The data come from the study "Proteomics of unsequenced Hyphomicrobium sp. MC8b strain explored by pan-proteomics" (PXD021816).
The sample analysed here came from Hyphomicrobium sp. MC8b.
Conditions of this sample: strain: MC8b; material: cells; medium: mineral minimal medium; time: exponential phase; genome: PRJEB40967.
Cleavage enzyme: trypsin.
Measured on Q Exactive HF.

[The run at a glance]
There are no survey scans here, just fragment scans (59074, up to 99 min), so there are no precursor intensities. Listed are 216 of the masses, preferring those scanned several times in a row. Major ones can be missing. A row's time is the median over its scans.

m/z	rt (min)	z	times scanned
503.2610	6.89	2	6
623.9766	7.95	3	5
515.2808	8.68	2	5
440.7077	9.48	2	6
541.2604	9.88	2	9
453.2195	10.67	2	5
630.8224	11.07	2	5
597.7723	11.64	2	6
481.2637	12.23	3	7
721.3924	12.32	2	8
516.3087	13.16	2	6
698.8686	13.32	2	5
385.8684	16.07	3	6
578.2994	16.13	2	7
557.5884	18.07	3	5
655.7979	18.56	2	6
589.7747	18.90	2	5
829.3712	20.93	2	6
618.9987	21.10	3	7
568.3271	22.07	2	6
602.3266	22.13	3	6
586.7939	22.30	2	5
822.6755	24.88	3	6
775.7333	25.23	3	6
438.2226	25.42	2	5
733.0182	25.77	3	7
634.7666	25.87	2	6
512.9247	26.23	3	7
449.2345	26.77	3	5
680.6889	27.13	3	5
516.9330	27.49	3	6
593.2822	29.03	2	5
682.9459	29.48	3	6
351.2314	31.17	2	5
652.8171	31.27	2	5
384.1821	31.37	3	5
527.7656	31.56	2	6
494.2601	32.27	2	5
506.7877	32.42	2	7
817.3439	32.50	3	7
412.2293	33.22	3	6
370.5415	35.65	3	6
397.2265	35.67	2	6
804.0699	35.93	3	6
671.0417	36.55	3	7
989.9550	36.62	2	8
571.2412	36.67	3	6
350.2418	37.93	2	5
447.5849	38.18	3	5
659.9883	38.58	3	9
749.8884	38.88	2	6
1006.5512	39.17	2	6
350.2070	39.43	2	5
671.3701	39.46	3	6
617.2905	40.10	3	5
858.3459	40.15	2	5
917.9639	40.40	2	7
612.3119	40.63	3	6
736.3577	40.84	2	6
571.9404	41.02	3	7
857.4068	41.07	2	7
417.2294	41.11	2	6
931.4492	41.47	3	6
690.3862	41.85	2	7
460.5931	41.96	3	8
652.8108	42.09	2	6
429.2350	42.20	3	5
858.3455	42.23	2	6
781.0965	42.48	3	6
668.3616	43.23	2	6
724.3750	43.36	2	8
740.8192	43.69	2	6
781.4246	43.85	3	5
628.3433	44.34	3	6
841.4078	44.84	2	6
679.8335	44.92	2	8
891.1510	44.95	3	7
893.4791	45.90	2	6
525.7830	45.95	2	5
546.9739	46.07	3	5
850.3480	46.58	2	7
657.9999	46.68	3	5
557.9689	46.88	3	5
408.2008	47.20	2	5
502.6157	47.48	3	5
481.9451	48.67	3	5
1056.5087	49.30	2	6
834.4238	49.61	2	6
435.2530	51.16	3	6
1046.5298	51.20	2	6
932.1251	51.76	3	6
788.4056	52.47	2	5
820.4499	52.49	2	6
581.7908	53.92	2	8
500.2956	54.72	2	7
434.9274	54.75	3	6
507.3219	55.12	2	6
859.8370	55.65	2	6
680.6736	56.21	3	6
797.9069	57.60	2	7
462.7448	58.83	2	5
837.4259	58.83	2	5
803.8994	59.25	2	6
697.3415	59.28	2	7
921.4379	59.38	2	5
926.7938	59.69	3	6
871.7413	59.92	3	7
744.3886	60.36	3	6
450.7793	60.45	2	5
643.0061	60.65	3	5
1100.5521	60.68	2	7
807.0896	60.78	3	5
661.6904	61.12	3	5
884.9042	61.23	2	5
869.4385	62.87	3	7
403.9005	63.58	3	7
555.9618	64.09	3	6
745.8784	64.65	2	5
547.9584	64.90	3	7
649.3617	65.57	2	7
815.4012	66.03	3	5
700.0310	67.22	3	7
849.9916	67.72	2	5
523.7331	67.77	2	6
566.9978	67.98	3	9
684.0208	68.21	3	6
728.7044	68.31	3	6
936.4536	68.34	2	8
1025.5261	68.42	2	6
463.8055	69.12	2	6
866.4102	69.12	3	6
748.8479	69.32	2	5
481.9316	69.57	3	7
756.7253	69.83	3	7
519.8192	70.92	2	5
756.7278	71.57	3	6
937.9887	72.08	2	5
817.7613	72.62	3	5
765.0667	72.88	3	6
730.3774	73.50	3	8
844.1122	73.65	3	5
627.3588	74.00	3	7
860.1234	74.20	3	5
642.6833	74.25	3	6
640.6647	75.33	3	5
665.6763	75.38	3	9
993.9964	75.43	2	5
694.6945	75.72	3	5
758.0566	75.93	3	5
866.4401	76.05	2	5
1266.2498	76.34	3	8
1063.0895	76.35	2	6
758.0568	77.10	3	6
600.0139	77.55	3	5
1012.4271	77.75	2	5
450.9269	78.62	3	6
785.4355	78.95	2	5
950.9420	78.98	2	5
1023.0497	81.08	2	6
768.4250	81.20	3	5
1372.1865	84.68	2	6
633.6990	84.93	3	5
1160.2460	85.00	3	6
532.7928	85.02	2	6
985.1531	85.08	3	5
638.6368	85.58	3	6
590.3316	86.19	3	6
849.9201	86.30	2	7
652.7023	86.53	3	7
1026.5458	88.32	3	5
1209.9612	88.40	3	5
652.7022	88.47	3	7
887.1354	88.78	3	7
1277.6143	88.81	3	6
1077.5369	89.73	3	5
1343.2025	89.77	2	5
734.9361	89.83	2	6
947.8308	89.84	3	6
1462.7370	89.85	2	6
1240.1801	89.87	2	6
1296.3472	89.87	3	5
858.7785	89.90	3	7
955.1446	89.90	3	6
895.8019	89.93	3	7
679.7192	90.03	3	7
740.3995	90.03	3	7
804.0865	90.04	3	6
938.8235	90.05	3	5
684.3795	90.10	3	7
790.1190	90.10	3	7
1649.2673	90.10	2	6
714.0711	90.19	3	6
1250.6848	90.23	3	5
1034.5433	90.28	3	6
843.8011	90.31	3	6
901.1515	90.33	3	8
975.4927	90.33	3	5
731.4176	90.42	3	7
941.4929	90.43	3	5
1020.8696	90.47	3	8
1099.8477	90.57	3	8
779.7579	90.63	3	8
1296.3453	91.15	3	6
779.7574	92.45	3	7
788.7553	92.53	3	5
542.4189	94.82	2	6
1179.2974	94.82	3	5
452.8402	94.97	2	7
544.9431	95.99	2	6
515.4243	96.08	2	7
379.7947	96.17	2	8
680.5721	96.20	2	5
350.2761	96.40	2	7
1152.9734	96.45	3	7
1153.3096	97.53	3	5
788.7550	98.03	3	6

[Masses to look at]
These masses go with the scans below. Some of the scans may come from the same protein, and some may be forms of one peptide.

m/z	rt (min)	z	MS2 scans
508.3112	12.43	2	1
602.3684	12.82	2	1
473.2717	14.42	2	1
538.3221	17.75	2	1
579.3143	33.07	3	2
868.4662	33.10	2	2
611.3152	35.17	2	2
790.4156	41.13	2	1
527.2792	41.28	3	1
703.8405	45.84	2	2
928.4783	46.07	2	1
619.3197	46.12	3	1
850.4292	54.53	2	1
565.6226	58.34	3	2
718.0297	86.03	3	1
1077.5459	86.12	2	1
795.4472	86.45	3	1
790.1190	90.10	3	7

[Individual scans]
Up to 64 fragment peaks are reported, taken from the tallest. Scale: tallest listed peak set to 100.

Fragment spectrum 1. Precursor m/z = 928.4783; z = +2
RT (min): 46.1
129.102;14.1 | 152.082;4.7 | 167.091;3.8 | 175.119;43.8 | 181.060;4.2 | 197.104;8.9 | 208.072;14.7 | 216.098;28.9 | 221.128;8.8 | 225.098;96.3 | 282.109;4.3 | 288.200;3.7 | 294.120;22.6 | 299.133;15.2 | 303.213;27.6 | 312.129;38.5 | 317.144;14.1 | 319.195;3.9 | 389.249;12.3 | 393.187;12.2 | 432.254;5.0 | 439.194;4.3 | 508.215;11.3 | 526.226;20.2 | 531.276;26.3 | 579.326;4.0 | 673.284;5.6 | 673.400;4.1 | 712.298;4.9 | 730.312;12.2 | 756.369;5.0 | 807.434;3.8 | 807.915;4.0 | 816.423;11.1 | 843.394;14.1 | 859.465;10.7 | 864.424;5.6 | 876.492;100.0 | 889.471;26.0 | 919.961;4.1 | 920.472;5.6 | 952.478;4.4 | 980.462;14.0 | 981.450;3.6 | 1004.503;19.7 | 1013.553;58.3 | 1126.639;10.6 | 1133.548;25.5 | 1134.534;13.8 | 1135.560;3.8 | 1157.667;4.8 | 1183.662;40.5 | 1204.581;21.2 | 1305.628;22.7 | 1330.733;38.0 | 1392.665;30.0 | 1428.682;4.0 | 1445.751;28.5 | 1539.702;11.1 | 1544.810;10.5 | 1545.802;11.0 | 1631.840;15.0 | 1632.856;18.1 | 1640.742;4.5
Assignment: SHSVDFGIHPSLFEKR [99%]
Peak identities: y1 at 175.119; a2 at 197.104; b2 at 225.098; b3-H2O at 294.120; y2 at 303.213; b3 at 312.129; b4-H2O at 393.187; y3 at 432.254; internal HSVD at 439.194; b5-H2O at 508.215; b5 at 526.226; y4 at 579.326; b6 at 673.284; b7-H2O at 712.298; b7 at 730.312; y14-H2O^2+ at 807.434; y14-NH3^2+ at 807.915; y14^2+ at 816.423; b8 at 843.394; y7-NH3 at 859.465; y7 at 876.492; p-NH3^2+ at 919.961; b9 at 980.462; y8 at 1013.553; y9 at 1126.639; y10 at 1183.662; y11 at 1330.733; y12 at 1445.751; y13 at 1544.810; y13 13C at 1545.802; y14 at 1631.840; y14 13C at 1632.856

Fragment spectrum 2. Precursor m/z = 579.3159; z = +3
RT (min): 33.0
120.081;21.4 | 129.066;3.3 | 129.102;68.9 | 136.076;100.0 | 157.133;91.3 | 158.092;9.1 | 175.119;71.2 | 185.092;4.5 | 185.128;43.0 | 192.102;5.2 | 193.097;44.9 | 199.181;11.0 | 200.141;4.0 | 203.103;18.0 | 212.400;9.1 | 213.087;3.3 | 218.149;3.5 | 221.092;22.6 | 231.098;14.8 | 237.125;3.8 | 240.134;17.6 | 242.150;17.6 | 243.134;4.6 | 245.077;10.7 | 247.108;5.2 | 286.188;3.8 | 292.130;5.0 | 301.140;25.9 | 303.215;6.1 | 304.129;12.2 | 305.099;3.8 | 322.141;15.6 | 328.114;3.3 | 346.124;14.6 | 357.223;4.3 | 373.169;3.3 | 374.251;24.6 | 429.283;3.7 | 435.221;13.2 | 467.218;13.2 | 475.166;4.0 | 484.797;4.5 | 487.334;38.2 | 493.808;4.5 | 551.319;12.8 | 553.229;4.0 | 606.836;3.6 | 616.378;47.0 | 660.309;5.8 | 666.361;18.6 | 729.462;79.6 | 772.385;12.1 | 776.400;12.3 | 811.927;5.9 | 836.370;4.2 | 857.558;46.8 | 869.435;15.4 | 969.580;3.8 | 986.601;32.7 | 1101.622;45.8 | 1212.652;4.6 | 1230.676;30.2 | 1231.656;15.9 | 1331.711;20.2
Assignment: LAGYTEDEKLEIAKR [90%]
Peak identities: internal AG at 129.066; immonium Y at 136.076; a2 at 157.133; y1-NH3 at 158.092; y1 at 175.119; b2 at 185.128; internal GY-CO at 193.097; internal AK at 200.141; internal TE-CO at 203.103; internal TE-H2O at 213.087; internal GY at 221.092; internal TE at 231.098; b3 at 242.150; internal LE at 243.134; internal ED at 245.077; y2-NH3 at 286.188; internal AGY at 292.130; y2 at 303.215; internal GYT-H2O at 304.129; internal GYT at 322.141; internal TED-H2O at 328.114; internal TED at 346.124; y3-NH3 at 357.223; internal DEK at 373.169; y3 at 374.251; y7^2+ at 429.283; internal TEDE at 475.166; y8-H2O^2+ at 484.797; y4 at 487.334; y8^2+ at 493.808; y9^2+ at 551.319; y10-H2O^2+ at 606.836; y5 at 616.378; y11^2+ at 666.361; y6 at 729.462; y13^2+ at 776.400; y14^2+ at 811.927; y7 at 857.558; y8-NH3 at 969.580; y8 at 986.601; y9 at 1101.622; y10-H2O at 1212.652; y10 at 1230.676; y11 at 1331.711

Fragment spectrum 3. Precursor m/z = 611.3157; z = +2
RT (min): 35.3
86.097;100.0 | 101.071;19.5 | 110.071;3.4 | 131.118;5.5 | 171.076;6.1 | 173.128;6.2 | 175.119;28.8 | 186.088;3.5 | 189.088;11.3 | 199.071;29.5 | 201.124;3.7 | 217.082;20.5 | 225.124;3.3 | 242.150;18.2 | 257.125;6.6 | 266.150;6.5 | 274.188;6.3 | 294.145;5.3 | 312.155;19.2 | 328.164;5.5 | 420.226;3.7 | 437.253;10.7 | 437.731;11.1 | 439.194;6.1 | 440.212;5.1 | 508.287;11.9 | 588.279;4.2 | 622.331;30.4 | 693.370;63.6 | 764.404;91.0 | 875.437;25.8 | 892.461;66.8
Assignment: ESIQAANAYVR [99%]
Peak identities: immonium L/I at 86.097; immonium Q at 101.071; internal SI-CO at 173.128; y1 at 175.119; internal AN at 186.088; a2 at 189.088; b2-H2O at 199.071; internal SI at 201.124; b2 at 217.082; internal IQ at 242.150; internal AAN at 257.125; y2 at 274.188; b3-H2O at 312.155; internal AANA at 328.164; y3-NH3 at 420.226; y3 at 437.253; b4-H2O at 440.212; y4 at 508.287; y5 at 622.331; y6 at 693.370; y7 at 764.404; y8-NH3 at 875.437; y8 at 892.461

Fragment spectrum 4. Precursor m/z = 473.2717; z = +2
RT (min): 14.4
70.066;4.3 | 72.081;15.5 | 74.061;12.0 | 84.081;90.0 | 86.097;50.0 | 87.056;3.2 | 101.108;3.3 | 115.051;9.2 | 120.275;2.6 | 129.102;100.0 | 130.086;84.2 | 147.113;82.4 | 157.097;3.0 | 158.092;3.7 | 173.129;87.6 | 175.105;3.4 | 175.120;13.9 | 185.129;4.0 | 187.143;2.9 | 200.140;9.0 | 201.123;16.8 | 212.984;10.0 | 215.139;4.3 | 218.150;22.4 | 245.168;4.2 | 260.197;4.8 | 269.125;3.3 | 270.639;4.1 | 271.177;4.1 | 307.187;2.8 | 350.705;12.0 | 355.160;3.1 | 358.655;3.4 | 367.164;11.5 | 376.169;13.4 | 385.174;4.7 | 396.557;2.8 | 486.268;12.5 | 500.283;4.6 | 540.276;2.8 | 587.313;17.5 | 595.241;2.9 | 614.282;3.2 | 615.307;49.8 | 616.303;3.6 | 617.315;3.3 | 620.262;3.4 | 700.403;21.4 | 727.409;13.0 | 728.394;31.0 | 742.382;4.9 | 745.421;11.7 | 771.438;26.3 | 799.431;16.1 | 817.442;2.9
Assignment: SLEREIAK [95%]
Peak identities: immonium K-NH3 at 84.081; immonium L/I at 86.097; immonium K at 101.108; y1-H2O at 129.102; y1-NH3 at 130.086; y1 at 147.113; a2 at 173.129; internal IA at 185.129; y2-H2O at 200.140; b2 at 201.123; y2 at 218.150; b4 at 486.268; a5 at 587.313; b5 at 615.307; a6 at 700.403; y6-H2O at 727.409; b6 at 728.394; y6 at 745.421; a7 at 771.438; b7 at 799.431

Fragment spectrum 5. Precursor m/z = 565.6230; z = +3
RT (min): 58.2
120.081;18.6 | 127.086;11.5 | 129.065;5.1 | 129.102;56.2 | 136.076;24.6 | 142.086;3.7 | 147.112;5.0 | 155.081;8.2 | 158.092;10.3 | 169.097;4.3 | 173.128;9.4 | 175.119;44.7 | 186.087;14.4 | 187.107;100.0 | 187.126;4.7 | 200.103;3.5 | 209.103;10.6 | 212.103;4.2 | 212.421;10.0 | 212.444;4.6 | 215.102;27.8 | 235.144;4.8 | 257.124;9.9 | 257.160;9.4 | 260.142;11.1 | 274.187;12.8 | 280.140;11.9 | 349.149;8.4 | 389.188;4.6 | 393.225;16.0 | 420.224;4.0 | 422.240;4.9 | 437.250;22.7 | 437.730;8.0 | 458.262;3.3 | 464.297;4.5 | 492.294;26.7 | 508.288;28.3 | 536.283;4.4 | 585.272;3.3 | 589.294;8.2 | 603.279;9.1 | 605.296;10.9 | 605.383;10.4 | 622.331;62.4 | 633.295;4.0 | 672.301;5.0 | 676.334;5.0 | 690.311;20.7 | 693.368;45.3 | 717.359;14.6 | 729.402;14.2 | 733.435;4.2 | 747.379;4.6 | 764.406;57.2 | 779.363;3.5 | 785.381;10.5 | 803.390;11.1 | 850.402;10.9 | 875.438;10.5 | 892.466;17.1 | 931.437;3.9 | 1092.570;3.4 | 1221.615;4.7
Relative to scan 3, the neutral mass is about 473.23 Da heavier. Recurring here: that scan's y1, y2, y3, y4, y5, y6, y7 and y8. Shifted by that mass: that scan's b2 to 690.311 (b6 here).
Assignment: DVMKESIQAANAYVR [99%]
Peak identities: immonium Y at 136.076; y1-NH3 at 158.092; y1 at 175.119; internal AN at 186.087; a2 at 187.107; internal QA at 200.103; b2 at 215.102; internal AAN at 257.124; y2-NH3 at 257.160; internal MK at 260.142; y2 at 274.187; internal NAY at 349.149; internal MKE at 389.188; y3-NH3 at 420.224; y3 at 437.250; internal KESI at 458.262; y4 at 508.288; b5-H2O at 585.272; b5 at 603.279; y5-NH3 at 605.296; y5 at 622.331; b6-H2O at 672.301; y6-NH3 at 676.334; b6 at 690.311; y6 at 693.368; y7-NH3 at 747.379; y7 at 764.406; b7-H2O at 785.381; b7 at 803.390; y8-NH3 at 875.438; y8 at 892.466; y10 at 1092.570; y11 at 1221.615

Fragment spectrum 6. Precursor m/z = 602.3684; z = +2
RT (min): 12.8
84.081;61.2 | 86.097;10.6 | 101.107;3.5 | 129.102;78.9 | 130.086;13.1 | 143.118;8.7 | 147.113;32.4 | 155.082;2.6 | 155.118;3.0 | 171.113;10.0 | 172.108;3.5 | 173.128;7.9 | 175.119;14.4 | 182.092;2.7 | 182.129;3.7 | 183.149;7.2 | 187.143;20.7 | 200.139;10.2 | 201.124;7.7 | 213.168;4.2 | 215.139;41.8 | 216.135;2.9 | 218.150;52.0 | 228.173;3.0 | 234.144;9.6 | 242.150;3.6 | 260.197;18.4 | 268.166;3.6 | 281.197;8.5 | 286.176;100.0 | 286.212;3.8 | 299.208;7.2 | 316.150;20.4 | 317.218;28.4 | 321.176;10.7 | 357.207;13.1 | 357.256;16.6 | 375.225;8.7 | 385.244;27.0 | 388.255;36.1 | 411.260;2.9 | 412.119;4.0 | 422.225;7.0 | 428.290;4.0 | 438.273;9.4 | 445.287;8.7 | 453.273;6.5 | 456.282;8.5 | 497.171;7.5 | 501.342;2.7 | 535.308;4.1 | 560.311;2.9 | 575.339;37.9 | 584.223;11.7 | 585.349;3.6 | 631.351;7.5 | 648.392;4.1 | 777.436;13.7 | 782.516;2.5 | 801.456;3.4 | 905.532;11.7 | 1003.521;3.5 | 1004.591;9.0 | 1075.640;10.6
Assignment: KAVKEILTSSK [99%]
Peak identities: immonium K-NH3 at 84.081; immonium L/I at 86.097; a1 at 101.107; y1-H2O at 129.102; y1-NH3 at 130.086; y1 at 147.113; b2-H2O at 182.129; b2 at 200.139; y2-H2O at 216.135; y2 at 234.144; b3-H2O at 281.197; b3 at 299.208; y3 at 321.176; y4 at 422.225; y8^2+ at 453.273; y5 at 535.308; y6 at 648.392; y7 at 777.436; b7 at 782.516; y8 at 905.532; y9 at 1004.591; y10 at 1075.640

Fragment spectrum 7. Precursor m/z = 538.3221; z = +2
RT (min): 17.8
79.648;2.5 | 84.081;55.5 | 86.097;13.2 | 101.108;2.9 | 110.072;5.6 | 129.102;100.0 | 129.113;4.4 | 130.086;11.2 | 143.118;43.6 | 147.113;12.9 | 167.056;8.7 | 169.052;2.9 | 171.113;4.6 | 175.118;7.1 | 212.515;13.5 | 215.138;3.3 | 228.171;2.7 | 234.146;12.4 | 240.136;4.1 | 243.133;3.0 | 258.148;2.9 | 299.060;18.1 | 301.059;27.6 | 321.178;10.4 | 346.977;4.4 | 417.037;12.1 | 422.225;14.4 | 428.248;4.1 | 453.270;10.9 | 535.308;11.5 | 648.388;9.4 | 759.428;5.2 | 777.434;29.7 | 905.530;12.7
Against scan 6, this peptide measures about 128.09 Da lighter. Shared peaks include that scan's y2, y3, y4, y5, y6, y7, y8 and y8^2+. Shifted by that mass: that scan's b3 to 171.113 (b2 here).
Assignment: AVKEILTSSK [99%]
Peak identities: immonium K-NH3 at 84.081; immonium L/I at 86.097; immonium K at 101.108; y1-H2O at 129.102; y1-NH3 at 130.086; a2 at 143.118; y1 at 147.113; b2 at 171.113; internal LT at 215.138; internal VK at 228.171; y2 at 234.146; internal EI at 243.133; y3 at 321.178; y4 at 422.225; b4 at 428.248; y8^2+ at 453.270; y5 at 535.308; y6 at 648.388; y7-H2O at 759.428; y7 at 777.434; y8 at 905.530

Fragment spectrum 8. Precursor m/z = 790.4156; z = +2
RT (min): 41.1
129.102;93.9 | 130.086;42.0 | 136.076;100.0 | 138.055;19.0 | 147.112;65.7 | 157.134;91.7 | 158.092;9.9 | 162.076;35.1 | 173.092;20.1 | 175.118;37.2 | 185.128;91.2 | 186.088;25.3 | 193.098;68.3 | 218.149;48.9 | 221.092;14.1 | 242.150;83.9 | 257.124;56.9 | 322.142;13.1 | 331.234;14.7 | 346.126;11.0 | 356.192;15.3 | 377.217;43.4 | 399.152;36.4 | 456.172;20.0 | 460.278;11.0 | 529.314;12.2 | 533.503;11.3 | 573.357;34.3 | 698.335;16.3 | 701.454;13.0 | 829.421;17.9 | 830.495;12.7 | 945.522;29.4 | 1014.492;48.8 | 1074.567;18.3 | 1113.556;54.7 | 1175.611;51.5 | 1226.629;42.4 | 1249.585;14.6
Compared with scan 2, the neutral mass is about 156.11 Da lighter. Shared peaks include scan 2's b2 and b3. Moved by the same mass: that scan's y4 to 331.234 (y3 here), y5 to 460.278 (y4 here), y6 to 573.357 (y5 here), y7 to 701.454 (y6 here), y8 to 830.495 (y7 here).
Assignment: LAGYTEDEKLEIAK [99%]
Peak identities: y1-H2O at 129.102; y1-NH3 at 130.086; immonium Y at 136.076; y1 at 147.112; a2 at 157.134; b2 at 185.128; internal GY-CO at 193.098; y2 at 218.149; internal GY at 221.092; b3 at 242.150; y3 at 331.234; internal TED at 346.126; y4 at 460.278; y5 at 573.357; y6 at 701.454; y7 at 830.495; y8 at 945.522; y9 at 1074.567; y10 at 1175.611; b11 at 1249.585

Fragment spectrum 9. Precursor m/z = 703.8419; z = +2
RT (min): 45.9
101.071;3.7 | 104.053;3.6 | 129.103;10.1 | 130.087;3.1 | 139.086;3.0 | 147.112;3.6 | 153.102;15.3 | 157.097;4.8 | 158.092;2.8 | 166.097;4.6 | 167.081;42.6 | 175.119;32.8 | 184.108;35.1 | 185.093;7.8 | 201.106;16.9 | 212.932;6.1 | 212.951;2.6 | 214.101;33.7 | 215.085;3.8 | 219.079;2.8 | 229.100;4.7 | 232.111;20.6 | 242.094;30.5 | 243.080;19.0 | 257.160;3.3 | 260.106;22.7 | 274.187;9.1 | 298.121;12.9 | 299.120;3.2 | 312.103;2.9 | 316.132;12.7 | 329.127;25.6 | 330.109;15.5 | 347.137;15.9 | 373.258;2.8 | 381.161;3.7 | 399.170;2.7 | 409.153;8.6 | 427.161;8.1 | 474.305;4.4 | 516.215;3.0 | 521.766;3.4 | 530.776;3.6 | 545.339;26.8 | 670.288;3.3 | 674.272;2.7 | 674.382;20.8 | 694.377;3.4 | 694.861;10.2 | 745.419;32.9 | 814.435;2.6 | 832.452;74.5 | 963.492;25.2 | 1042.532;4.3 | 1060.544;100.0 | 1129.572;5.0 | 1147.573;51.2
Assignment: QMSPMSAEATVVR [99%]
Peak identities: a1 at 101.071; immonium M at 104.053; internal SP-CO at 157.097; y1-NH3 at 158.092; internal SP-H2O at 167.081; y1 at 175.119; internal SP at 185.093; internal PM-CO at 201.106; internal MS at 219.079; internal PM at 229.100; a2 at 232.111; b2-H2O at 242.094; b2-NH3 at 243.080; y2-NH3 at 257.160; b2 at 260.106; y2 at 274.187; internal MSP-H2O at 298.121; internal MSP at 316.132; b3-H2O at 329.127; b3-NH3 at 330.109; b3 at 347.137; y3 at 373.258; b4-NH3 at 427.161; y4 at 474.305; internal PMSAE at 516.215; y10-H2O^2+ at 521.766; y10^2+ at 530.776; y5 at 545.339; y6 at 674.382; y7 at 745.419; y8-H2O at 814.435; y8 at 832.452; y9 at 963.492; y10-H2O at 1042.532; y10 at 1060.544; y11-H2O at 1129.572; y11 at 1147.573

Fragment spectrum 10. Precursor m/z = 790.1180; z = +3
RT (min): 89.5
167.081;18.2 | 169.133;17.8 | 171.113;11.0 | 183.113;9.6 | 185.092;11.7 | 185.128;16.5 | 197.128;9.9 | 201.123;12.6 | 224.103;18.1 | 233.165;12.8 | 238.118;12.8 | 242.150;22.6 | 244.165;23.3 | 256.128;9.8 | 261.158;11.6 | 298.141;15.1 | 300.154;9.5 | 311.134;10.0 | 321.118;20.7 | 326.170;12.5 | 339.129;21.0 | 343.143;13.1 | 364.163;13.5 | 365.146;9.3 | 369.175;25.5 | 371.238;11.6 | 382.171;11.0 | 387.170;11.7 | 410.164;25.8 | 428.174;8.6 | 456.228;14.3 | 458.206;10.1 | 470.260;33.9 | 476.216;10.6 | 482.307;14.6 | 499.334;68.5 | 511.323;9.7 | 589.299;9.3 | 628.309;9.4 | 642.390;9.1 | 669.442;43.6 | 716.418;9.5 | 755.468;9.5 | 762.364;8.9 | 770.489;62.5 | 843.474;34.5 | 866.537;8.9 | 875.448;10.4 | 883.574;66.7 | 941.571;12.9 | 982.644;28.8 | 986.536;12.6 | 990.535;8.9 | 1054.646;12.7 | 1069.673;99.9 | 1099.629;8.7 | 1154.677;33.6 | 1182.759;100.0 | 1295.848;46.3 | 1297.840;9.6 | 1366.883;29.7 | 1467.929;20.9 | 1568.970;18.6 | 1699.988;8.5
Assignment: DGPSAGIAMTTAIISVLTGIPVRK [99%]
Peak identities: internal PS-H2O at 167.081; internal PV-CO at 169.133; internal GI at 171.113; internal IS-H2O at 183.113; internal PS at 185.092; internal IA at 185.128; internal PV at 197.128; internal IS at 201.123; internal PSA-H2O at 238.118; internal AGI at 242.150; internal PSA at 256.128; b4-H2O at 339.129; b5-H2O at 410.164; b5 at 428.174; y4-NH3 at 482.307; y4 at 499.334; y6 at 669.442; y7 at 770.489; y8-NH3 at 866.537; y8 at 883.574; y9 at 982.644; y10 at 1069.673; y11 at 1182.759; y12 at 1295.848; y13 at 1366.883; y14 at 1467.929; y15 at 1568.970

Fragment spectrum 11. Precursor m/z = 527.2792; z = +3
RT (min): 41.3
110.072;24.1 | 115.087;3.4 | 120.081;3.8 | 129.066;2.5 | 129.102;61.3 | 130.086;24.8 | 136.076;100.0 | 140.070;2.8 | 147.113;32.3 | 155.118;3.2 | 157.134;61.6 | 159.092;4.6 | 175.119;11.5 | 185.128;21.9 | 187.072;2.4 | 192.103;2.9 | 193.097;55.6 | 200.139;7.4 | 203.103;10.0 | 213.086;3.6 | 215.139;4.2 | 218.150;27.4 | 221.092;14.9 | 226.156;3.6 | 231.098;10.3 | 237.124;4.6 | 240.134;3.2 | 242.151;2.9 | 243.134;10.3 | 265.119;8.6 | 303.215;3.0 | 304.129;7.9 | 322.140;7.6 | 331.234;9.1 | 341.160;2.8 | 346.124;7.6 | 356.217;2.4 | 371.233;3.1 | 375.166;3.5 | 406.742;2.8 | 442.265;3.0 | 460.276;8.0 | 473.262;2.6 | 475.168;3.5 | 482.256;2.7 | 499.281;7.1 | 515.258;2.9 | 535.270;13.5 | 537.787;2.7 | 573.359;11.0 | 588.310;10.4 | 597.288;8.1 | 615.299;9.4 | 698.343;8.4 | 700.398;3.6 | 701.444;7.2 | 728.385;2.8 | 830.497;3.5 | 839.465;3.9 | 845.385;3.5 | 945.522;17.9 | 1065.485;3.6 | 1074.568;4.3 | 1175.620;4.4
Same neutral mass as scan 8, at another charge and at about the same time. Shared peaks include scan 8's y2, y3, y4, y5, y7, y8, y9 and y10.
Assignment: LAGYTEDEKLEIAK [99%]
Peak identities: internal AG at 129.066; y1-H2O at 129.102; y1-NH3 at 130.086; immonium Y at 136.076; y1 at 147.113; a2 at 157.134; b2 at 185.128; internal GY-CO at 193.097; y2-H2O at 200.139; internal TE-CO at 203.103; internal TE-H2O at 213.086; internal LE-CO at 215.139; y2 at 218.150; internal GY at 221.092; internal TE at 231.098; internal YT-CO at 237.124; b3 at 242.151; internal LE at 243.134; internal YT at 265.119; internal GYT-H2O at 304.129; internal GYT at 322.140; y3 at 331.234; internal TED at 346.124; internal LEI at 356.217; y4-H2O at 442.265; y4 at 460.276; y8^2+ at 473.262; internal TEDE at 475.168; y9^2+ at 537.787; y5 at 573.359; y10^2+ at 588.310; y7 at 830.497; y8 at 945.522; y9 at 1074.568; y10 at 1175.620

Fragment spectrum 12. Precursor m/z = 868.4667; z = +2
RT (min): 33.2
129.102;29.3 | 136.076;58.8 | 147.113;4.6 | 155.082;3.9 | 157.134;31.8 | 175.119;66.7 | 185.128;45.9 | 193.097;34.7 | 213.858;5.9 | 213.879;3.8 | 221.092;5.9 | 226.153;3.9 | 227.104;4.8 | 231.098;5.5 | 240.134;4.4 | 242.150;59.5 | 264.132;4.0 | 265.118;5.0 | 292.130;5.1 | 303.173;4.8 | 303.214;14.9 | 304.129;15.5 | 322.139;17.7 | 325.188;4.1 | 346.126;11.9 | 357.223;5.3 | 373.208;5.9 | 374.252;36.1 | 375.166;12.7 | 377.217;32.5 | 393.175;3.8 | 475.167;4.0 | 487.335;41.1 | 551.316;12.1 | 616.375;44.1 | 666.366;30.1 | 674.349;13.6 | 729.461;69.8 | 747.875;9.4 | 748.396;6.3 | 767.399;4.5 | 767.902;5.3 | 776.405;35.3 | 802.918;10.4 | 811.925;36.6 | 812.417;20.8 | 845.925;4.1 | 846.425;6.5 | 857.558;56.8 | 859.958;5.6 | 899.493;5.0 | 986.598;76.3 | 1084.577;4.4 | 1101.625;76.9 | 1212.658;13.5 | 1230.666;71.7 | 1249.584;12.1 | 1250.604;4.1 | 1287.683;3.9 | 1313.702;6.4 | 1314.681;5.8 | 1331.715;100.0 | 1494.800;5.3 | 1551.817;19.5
The same neutral mass as scan 2, at another charge and at about the same time. Recurring here: scan 2's y8, y9, y9^2+, y10, y11, y11^2+, y13^2+ and y14^2+.
Assignment: LAGYTEDEKLEIAKR [99%]
Peak identities: immonium Y at 136.076; a2 at 157.134; y1 at 175.119; b2 at 185.128; internal GY-CO at 193.097; internal GY at 221.092; internal TE at 231.098; b3 at 242.150; internal YT at 265.118; internal AGY at 292.130; y2 at 303.214; internal GYT-H2O at 304.129; internal GYT at 322.139; internal TED at 346.126; y3-NH3 at 357.223; y3 at 374.252; internal AGYT at 393.175; internal TEDE at 475.167; y4 at 487.335; y9^2+ at 551.316; y5 at 616.375; y11^2+ at 666.366; y6 at 729.461; y13-H2O^2+ at 767.399; y13-H2O^2+ 13C at 767.902; y13^2+ at 776.405; y14-H2O^2+ at 802.918; y14^2+ at 811.925; y7 at 857.558; p-NH3^2+ at 859.958; y8 at 986.598; y9 at 1101.625; y10-H2O at 1212.658; y10 at 1230.666; b11 at 1249.584; y11-H2O at 1313.702; y11-NH3 at 1314.681; y11 at 1331.715

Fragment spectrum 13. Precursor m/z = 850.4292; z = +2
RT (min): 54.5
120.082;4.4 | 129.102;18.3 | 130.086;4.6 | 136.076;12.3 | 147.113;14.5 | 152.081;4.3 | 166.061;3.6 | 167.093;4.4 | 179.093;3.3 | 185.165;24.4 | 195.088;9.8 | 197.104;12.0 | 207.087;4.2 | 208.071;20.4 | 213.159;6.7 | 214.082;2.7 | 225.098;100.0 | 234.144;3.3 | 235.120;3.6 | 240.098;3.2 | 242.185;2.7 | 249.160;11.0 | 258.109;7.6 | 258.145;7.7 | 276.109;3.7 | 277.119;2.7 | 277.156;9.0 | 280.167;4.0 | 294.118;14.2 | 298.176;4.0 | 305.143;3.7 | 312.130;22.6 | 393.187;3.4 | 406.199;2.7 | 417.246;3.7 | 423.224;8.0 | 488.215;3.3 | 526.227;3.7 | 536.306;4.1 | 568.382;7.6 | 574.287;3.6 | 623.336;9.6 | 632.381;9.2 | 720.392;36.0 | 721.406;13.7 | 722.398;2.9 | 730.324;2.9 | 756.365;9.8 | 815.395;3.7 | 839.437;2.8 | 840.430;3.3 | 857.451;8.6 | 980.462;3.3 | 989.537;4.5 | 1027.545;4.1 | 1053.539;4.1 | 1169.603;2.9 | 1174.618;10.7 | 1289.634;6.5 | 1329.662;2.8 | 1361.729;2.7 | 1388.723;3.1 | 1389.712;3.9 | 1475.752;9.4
Compared with scan 1, this peptide measures about 156.10 Da lighter. Shared peaks include that scan's b2, b3, b5, b7 and b9. Moved by the same mass: scan 1's y2 to 147.113 (y1 here), y4 to 423.224 (y3 here), y7 to 720.392 (y6 here), y8 to 857.451 (y7 here), y10 to 1027.545 (y9 here).
Assignment: SHSVDFGIHPSLFEK [99%]
Peak identities: immonium F at 120.082; y1-H2O at 129.102; y1-NH3 at 130.086; y1 at 147.113; a2 at 197.104; b2-H2O at 207.087; b2 at 225.098; internal HP at 235.120; y2-H2O at 258.145; internal FE at 277.119; internal PSL-H2O at 280.167; b3-H2O at 294.118; internal PSL at 298.176; b3 at 312.130; b4-H2O at 393.187; y3-NH3 at 406.199; y3 at 423.224; b5 at 526.227; y4 at 536.306; internal PSLFE at 574.287; y5 at 623.336; y6 at 720.392; b7 at 730.324; y7-H2O at 839.437; y7-NH3 at 840.430; y7 at 857.451; b9 at 980.462; y9 at 1027.545; y10 at 1174.618; y11 at 1289.634; y12 at 1388.723; y13 at 1475.752

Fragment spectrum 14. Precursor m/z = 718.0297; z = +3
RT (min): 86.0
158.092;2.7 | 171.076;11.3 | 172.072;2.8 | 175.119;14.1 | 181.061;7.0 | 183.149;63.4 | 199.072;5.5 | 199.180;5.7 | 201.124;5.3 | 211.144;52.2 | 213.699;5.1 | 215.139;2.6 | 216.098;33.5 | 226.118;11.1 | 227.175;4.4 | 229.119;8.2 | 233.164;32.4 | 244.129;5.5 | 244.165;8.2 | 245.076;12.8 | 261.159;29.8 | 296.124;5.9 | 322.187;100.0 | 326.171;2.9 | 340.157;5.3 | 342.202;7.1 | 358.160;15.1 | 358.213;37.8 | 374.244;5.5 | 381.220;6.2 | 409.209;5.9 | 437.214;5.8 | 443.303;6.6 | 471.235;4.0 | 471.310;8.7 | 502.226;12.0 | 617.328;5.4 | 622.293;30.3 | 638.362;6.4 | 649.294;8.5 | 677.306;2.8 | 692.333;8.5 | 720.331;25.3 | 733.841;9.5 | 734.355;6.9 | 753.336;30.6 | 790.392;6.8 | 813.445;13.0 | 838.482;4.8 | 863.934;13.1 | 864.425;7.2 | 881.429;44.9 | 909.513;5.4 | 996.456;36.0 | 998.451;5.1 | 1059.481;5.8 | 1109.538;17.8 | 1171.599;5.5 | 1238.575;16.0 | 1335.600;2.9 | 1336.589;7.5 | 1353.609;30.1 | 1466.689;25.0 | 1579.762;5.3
Assignment: TNPLFLLDEIDKMGQDFR [99%]
Peak identities: y1-NH3 at 158.092; y1 at 175.119; internal PL-CO at 183.149; b2-NH3 at 199.072; internal LL-CO at 199.180; internal LD-CO at 201.124; internal PL at 211.144; b2 at 216.098; internal LL at 227.175; internal LD at 229.119; internal LF-CO at 233.164; internal DK at 244.129; internal DE at 245.076; internal LF at 261.159; b3-NH3 at 296.124; y2 at 322.187; internal LLD at 342.202; internal LDE at 358.160; internal PLF at 358.213; internal LFL at 374.244; b4-NH3 at 409.209; y3 at 437.214; y5 at 622.293; y11^2+ at 677.306; y6 at 753.336; y13^2+ at 790.392; y7 at 881.429; y8 at 996.456; y9 at 1109.538; y10 at 1238.575; y11-H2O at 1335.600; y11-NH3 at 1336.589; y11 at 1353.609; y12 at 1466.689; y13 at 1579.762

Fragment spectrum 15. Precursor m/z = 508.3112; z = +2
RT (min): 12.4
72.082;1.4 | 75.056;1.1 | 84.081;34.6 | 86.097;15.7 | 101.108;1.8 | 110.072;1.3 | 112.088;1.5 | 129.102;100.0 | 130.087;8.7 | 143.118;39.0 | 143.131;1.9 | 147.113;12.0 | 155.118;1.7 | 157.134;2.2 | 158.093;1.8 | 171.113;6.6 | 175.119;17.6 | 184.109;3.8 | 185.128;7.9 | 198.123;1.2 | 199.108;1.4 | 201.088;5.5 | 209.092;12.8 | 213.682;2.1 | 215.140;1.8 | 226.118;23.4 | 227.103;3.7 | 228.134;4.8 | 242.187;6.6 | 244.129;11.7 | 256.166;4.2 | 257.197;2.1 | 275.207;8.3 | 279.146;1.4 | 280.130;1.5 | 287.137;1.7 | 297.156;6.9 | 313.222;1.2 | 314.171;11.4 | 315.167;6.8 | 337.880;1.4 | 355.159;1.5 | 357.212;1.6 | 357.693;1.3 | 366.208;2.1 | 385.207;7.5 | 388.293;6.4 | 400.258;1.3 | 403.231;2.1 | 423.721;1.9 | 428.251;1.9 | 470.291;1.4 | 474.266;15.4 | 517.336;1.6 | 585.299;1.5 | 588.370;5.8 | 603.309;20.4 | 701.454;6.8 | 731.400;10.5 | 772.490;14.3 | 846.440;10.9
Assignment: DKALAELKK [99%]
Peak identities: immonium K-NH3 at 84.081; immonium L/I at 86.097; immonium K at 101.108; y1-H2O at 129.102; y1-NH3 at 130.087; y1 at 147.113; b2-H2O at 226.118; b2-NH3 at 227.103; b2 at 244.129; internal ALA at 256.166; y2-H2O at 257.197; y2 at 275.207; b3-H2O at 297.156; internal KAL at 313.222; internal LAE at 314.171; b3 at 315.167; internal ALAE at 385.207; y3 at 388.293; a4 at 400.258; b4 at 428.251; y4 at 517.336; y5 at 588.370; y6 at 701.454; y7 at 772.490
Further peaks fit a co-eluting peptide: GIDKEAVER/2 at m/z 508.77, with b2 at 171.113; y1 at 175.119; y3 at 403.231; y4 at 474.266; y5 at 603.309; y6 at 731.400

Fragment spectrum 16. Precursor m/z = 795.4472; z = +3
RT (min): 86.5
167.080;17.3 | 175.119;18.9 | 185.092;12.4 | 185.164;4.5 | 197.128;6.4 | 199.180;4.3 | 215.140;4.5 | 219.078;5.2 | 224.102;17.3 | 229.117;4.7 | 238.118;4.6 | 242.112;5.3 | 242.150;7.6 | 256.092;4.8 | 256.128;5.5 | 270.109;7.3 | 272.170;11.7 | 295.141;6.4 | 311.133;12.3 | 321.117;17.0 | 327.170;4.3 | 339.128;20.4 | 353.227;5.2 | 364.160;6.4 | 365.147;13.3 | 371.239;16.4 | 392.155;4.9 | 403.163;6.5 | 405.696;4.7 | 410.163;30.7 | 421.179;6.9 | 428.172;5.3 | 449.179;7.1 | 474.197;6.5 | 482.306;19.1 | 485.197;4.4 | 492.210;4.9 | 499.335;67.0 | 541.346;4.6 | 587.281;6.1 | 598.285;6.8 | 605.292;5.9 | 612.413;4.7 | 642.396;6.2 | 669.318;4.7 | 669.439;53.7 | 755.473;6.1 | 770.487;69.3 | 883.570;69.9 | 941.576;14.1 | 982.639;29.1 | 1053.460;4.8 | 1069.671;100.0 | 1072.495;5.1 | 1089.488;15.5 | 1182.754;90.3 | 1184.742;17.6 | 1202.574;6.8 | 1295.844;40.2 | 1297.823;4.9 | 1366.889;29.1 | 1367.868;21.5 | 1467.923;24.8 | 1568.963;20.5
Against scan 10, the neutral mass is about 15.99 Da heavier. Shared peaks include that scan's y8, y9, y10, y11, y12, y13, y14 and y15.
Assignment: DGPSAGIAM(ox)TTAIISVLTGIPVRK [99%]
Peak identities: internal PS-H2O at 167.080; internal PS at 185.092; internal PV at 197.128; internal LT at 215.140; internal AM(ox) at 219.078; internal PSA-H2O at 238.118; a3 at 242.112; internal AGI at 242.150; internal PSA at 256.128; b3 at 270.109; b4-H2O at 339.128; internal PVR at 353.227; b5-H2O at 410.163; b5 at 428.172; y4-NH3 at 482.306; b6 at 485.197; y4 at 499.335; b7 at 598.285; y5 at 612.413; b8 at 669.318; y6 at 669.439; y7 at 770.487; y8 at 883.570; y9 at 982.639; y10 at 1069.671; b12 at 1089.488; y11 at 1182.754; b13 at 1202.574; y12 at 1295.844; y13 at 1366.889; y14 at 1467.923; y15 at 1568.963

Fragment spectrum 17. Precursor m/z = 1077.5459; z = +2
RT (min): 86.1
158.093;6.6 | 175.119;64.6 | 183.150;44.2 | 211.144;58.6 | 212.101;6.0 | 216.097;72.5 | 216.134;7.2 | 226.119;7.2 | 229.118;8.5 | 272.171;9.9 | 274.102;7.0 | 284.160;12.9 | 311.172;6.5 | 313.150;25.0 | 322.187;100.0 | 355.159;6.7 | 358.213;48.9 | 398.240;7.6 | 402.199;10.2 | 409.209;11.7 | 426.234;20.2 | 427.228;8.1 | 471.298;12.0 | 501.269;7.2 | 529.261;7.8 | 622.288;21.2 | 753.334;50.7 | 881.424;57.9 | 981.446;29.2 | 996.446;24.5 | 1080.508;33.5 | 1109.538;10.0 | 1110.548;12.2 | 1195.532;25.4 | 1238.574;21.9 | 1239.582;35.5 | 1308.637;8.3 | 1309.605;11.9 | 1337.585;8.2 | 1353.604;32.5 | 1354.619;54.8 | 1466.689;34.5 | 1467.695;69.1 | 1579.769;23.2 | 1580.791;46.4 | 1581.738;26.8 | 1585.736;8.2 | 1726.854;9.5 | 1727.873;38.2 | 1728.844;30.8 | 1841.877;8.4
Assignment: TNPLFLLDEIDKMGQDFR selected as M+2 [99%]
Peak identities: y1-NH3 at 158.093; y1 at 175.119; internal PL-CO at 183.150; internal PL at 211.144; internal NP at 212.101; b2 at 216.097; internal LD at 229.118; b3 at 313.150; y2 at 322.187; internal PLF at 358.213; a4 at 398.240; b4-NH3 at 409.209; b4 at 426.234; internal PLFL at 471.298; y5 at 622.288; y6 at 753.334; y7 at 881.424; y8 at 996.446; y9 at 1109.538; y9 13C at 1110.548; y10 at 1238.574; y10 13C at 1239.582; y11 at 1353.604; y11 13C at 1354.619; y12 at 1466.689; y12 13C at 1467.695; y13 at 1579.769; y14 at 1726.854

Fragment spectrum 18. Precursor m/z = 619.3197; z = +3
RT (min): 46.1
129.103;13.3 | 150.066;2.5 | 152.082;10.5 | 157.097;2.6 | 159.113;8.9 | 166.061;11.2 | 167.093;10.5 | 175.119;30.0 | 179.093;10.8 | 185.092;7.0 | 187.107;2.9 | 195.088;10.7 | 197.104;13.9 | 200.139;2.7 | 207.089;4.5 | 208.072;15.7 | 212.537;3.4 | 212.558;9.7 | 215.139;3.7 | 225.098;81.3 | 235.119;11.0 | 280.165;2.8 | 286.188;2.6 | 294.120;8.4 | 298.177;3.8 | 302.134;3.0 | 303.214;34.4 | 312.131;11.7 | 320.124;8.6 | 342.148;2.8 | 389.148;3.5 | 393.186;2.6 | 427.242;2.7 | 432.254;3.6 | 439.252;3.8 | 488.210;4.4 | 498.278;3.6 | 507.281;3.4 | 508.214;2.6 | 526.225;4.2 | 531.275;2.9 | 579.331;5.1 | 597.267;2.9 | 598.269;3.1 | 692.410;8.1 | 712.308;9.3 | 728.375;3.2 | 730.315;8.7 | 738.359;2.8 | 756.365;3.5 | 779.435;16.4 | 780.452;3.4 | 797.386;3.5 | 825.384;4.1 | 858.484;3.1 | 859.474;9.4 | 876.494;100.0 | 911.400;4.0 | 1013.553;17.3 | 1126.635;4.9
The same neutral mass as scan 1, in a different charge state and at about the same time. The peaks in common include that scan's b7, y1, y2, y3, y4, y7, y8 and y9.
Assignment: SHSVDFGIHPSLFEKR [99%]
Peak identities: internal PS-CO at 157.097; internal SV-CO at 159.113; y1 at 175.119; internal PS at 185.092; internal SV at 187.107; a2 at 197.104; b2-H2O at 207.089; b2 at 225.098; internal HP at 235.119; internal PSL-H2O at 280.165; y2-NH3 at 286.188; b3-H2O at 294.120; internal PSL at 298.177; internal SVD at 302.134; y2 at 303.214; b3 at 312.131; internal DFG at 320.124; b4-H2O at 393.186; y3 at 432.254; y8-H2O^2+ at 498.278; y8^2+ at 507.281; b5-H2O at 508.214; b5 at 526.225; y4 at 579.331; y5 at 692.410; b7-H2O at 712.308; b7 at 730.315; y6 at 779.435; b8-H2O at 825.384; y7-H2O at 858.484; y7-NH3 at 859.474; y7 at 876.494; y8 at 1013.553; y9 at 1126.635

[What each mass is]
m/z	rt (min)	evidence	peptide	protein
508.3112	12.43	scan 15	DKALAELKK	lon
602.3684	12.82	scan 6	KAVKEILTSSK	lon
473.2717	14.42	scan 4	SLEREIAK	lon
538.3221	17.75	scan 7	AVKEILTSSK	lon
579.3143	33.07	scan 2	LAGYTEDEKLEIAKR	lon
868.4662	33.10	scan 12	LAGYTEDEKLEIAKR	lon
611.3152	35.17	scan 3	ESIQAANAYVR	lon
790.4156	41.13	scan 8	LAGYTEDEKLEIAK	lon
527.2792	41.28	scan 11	LAGYTEDEKLEIAK	lon
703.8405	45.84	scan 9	QMSPMSAEATVVR	lon
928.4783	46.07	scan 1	SHSVDFGIHPSLFEKR	lon
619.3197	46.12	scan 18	SHSVDFGIHPSLFEKR	lon
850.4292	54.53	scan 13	SHSVDFGIHPSLFEK	lon
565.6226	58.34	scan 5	DVMKESIQAANAYVR	lon
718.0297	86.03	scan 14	TNPLFLLDEIDKMGQDFR	lon
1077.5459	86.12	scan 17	TNPLFLLDEIDKMGQDFR selected as M+2	lon
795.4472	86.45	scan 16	DGPSAGIAM(ox)TTAIISVLTGIPVRK	lon
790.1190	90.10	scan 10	DGPSAGIAMTTAIISVLTGIPVRK	lon

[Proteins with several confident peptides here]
- Scans 1, 2, 3, 4, 5, 6, 7, 8, 9, 10, 11, 12, 13, 14, 15, 16, 17 and 18: 13 peptides of Lon protease (lon, N0BBD3, Hyphomicrobium denitrificans). These scans cover residues 274-282, 285-297, 421-438, 495-509, 548-555, 559-569, 636-666 and 680-703 of its 808 residues.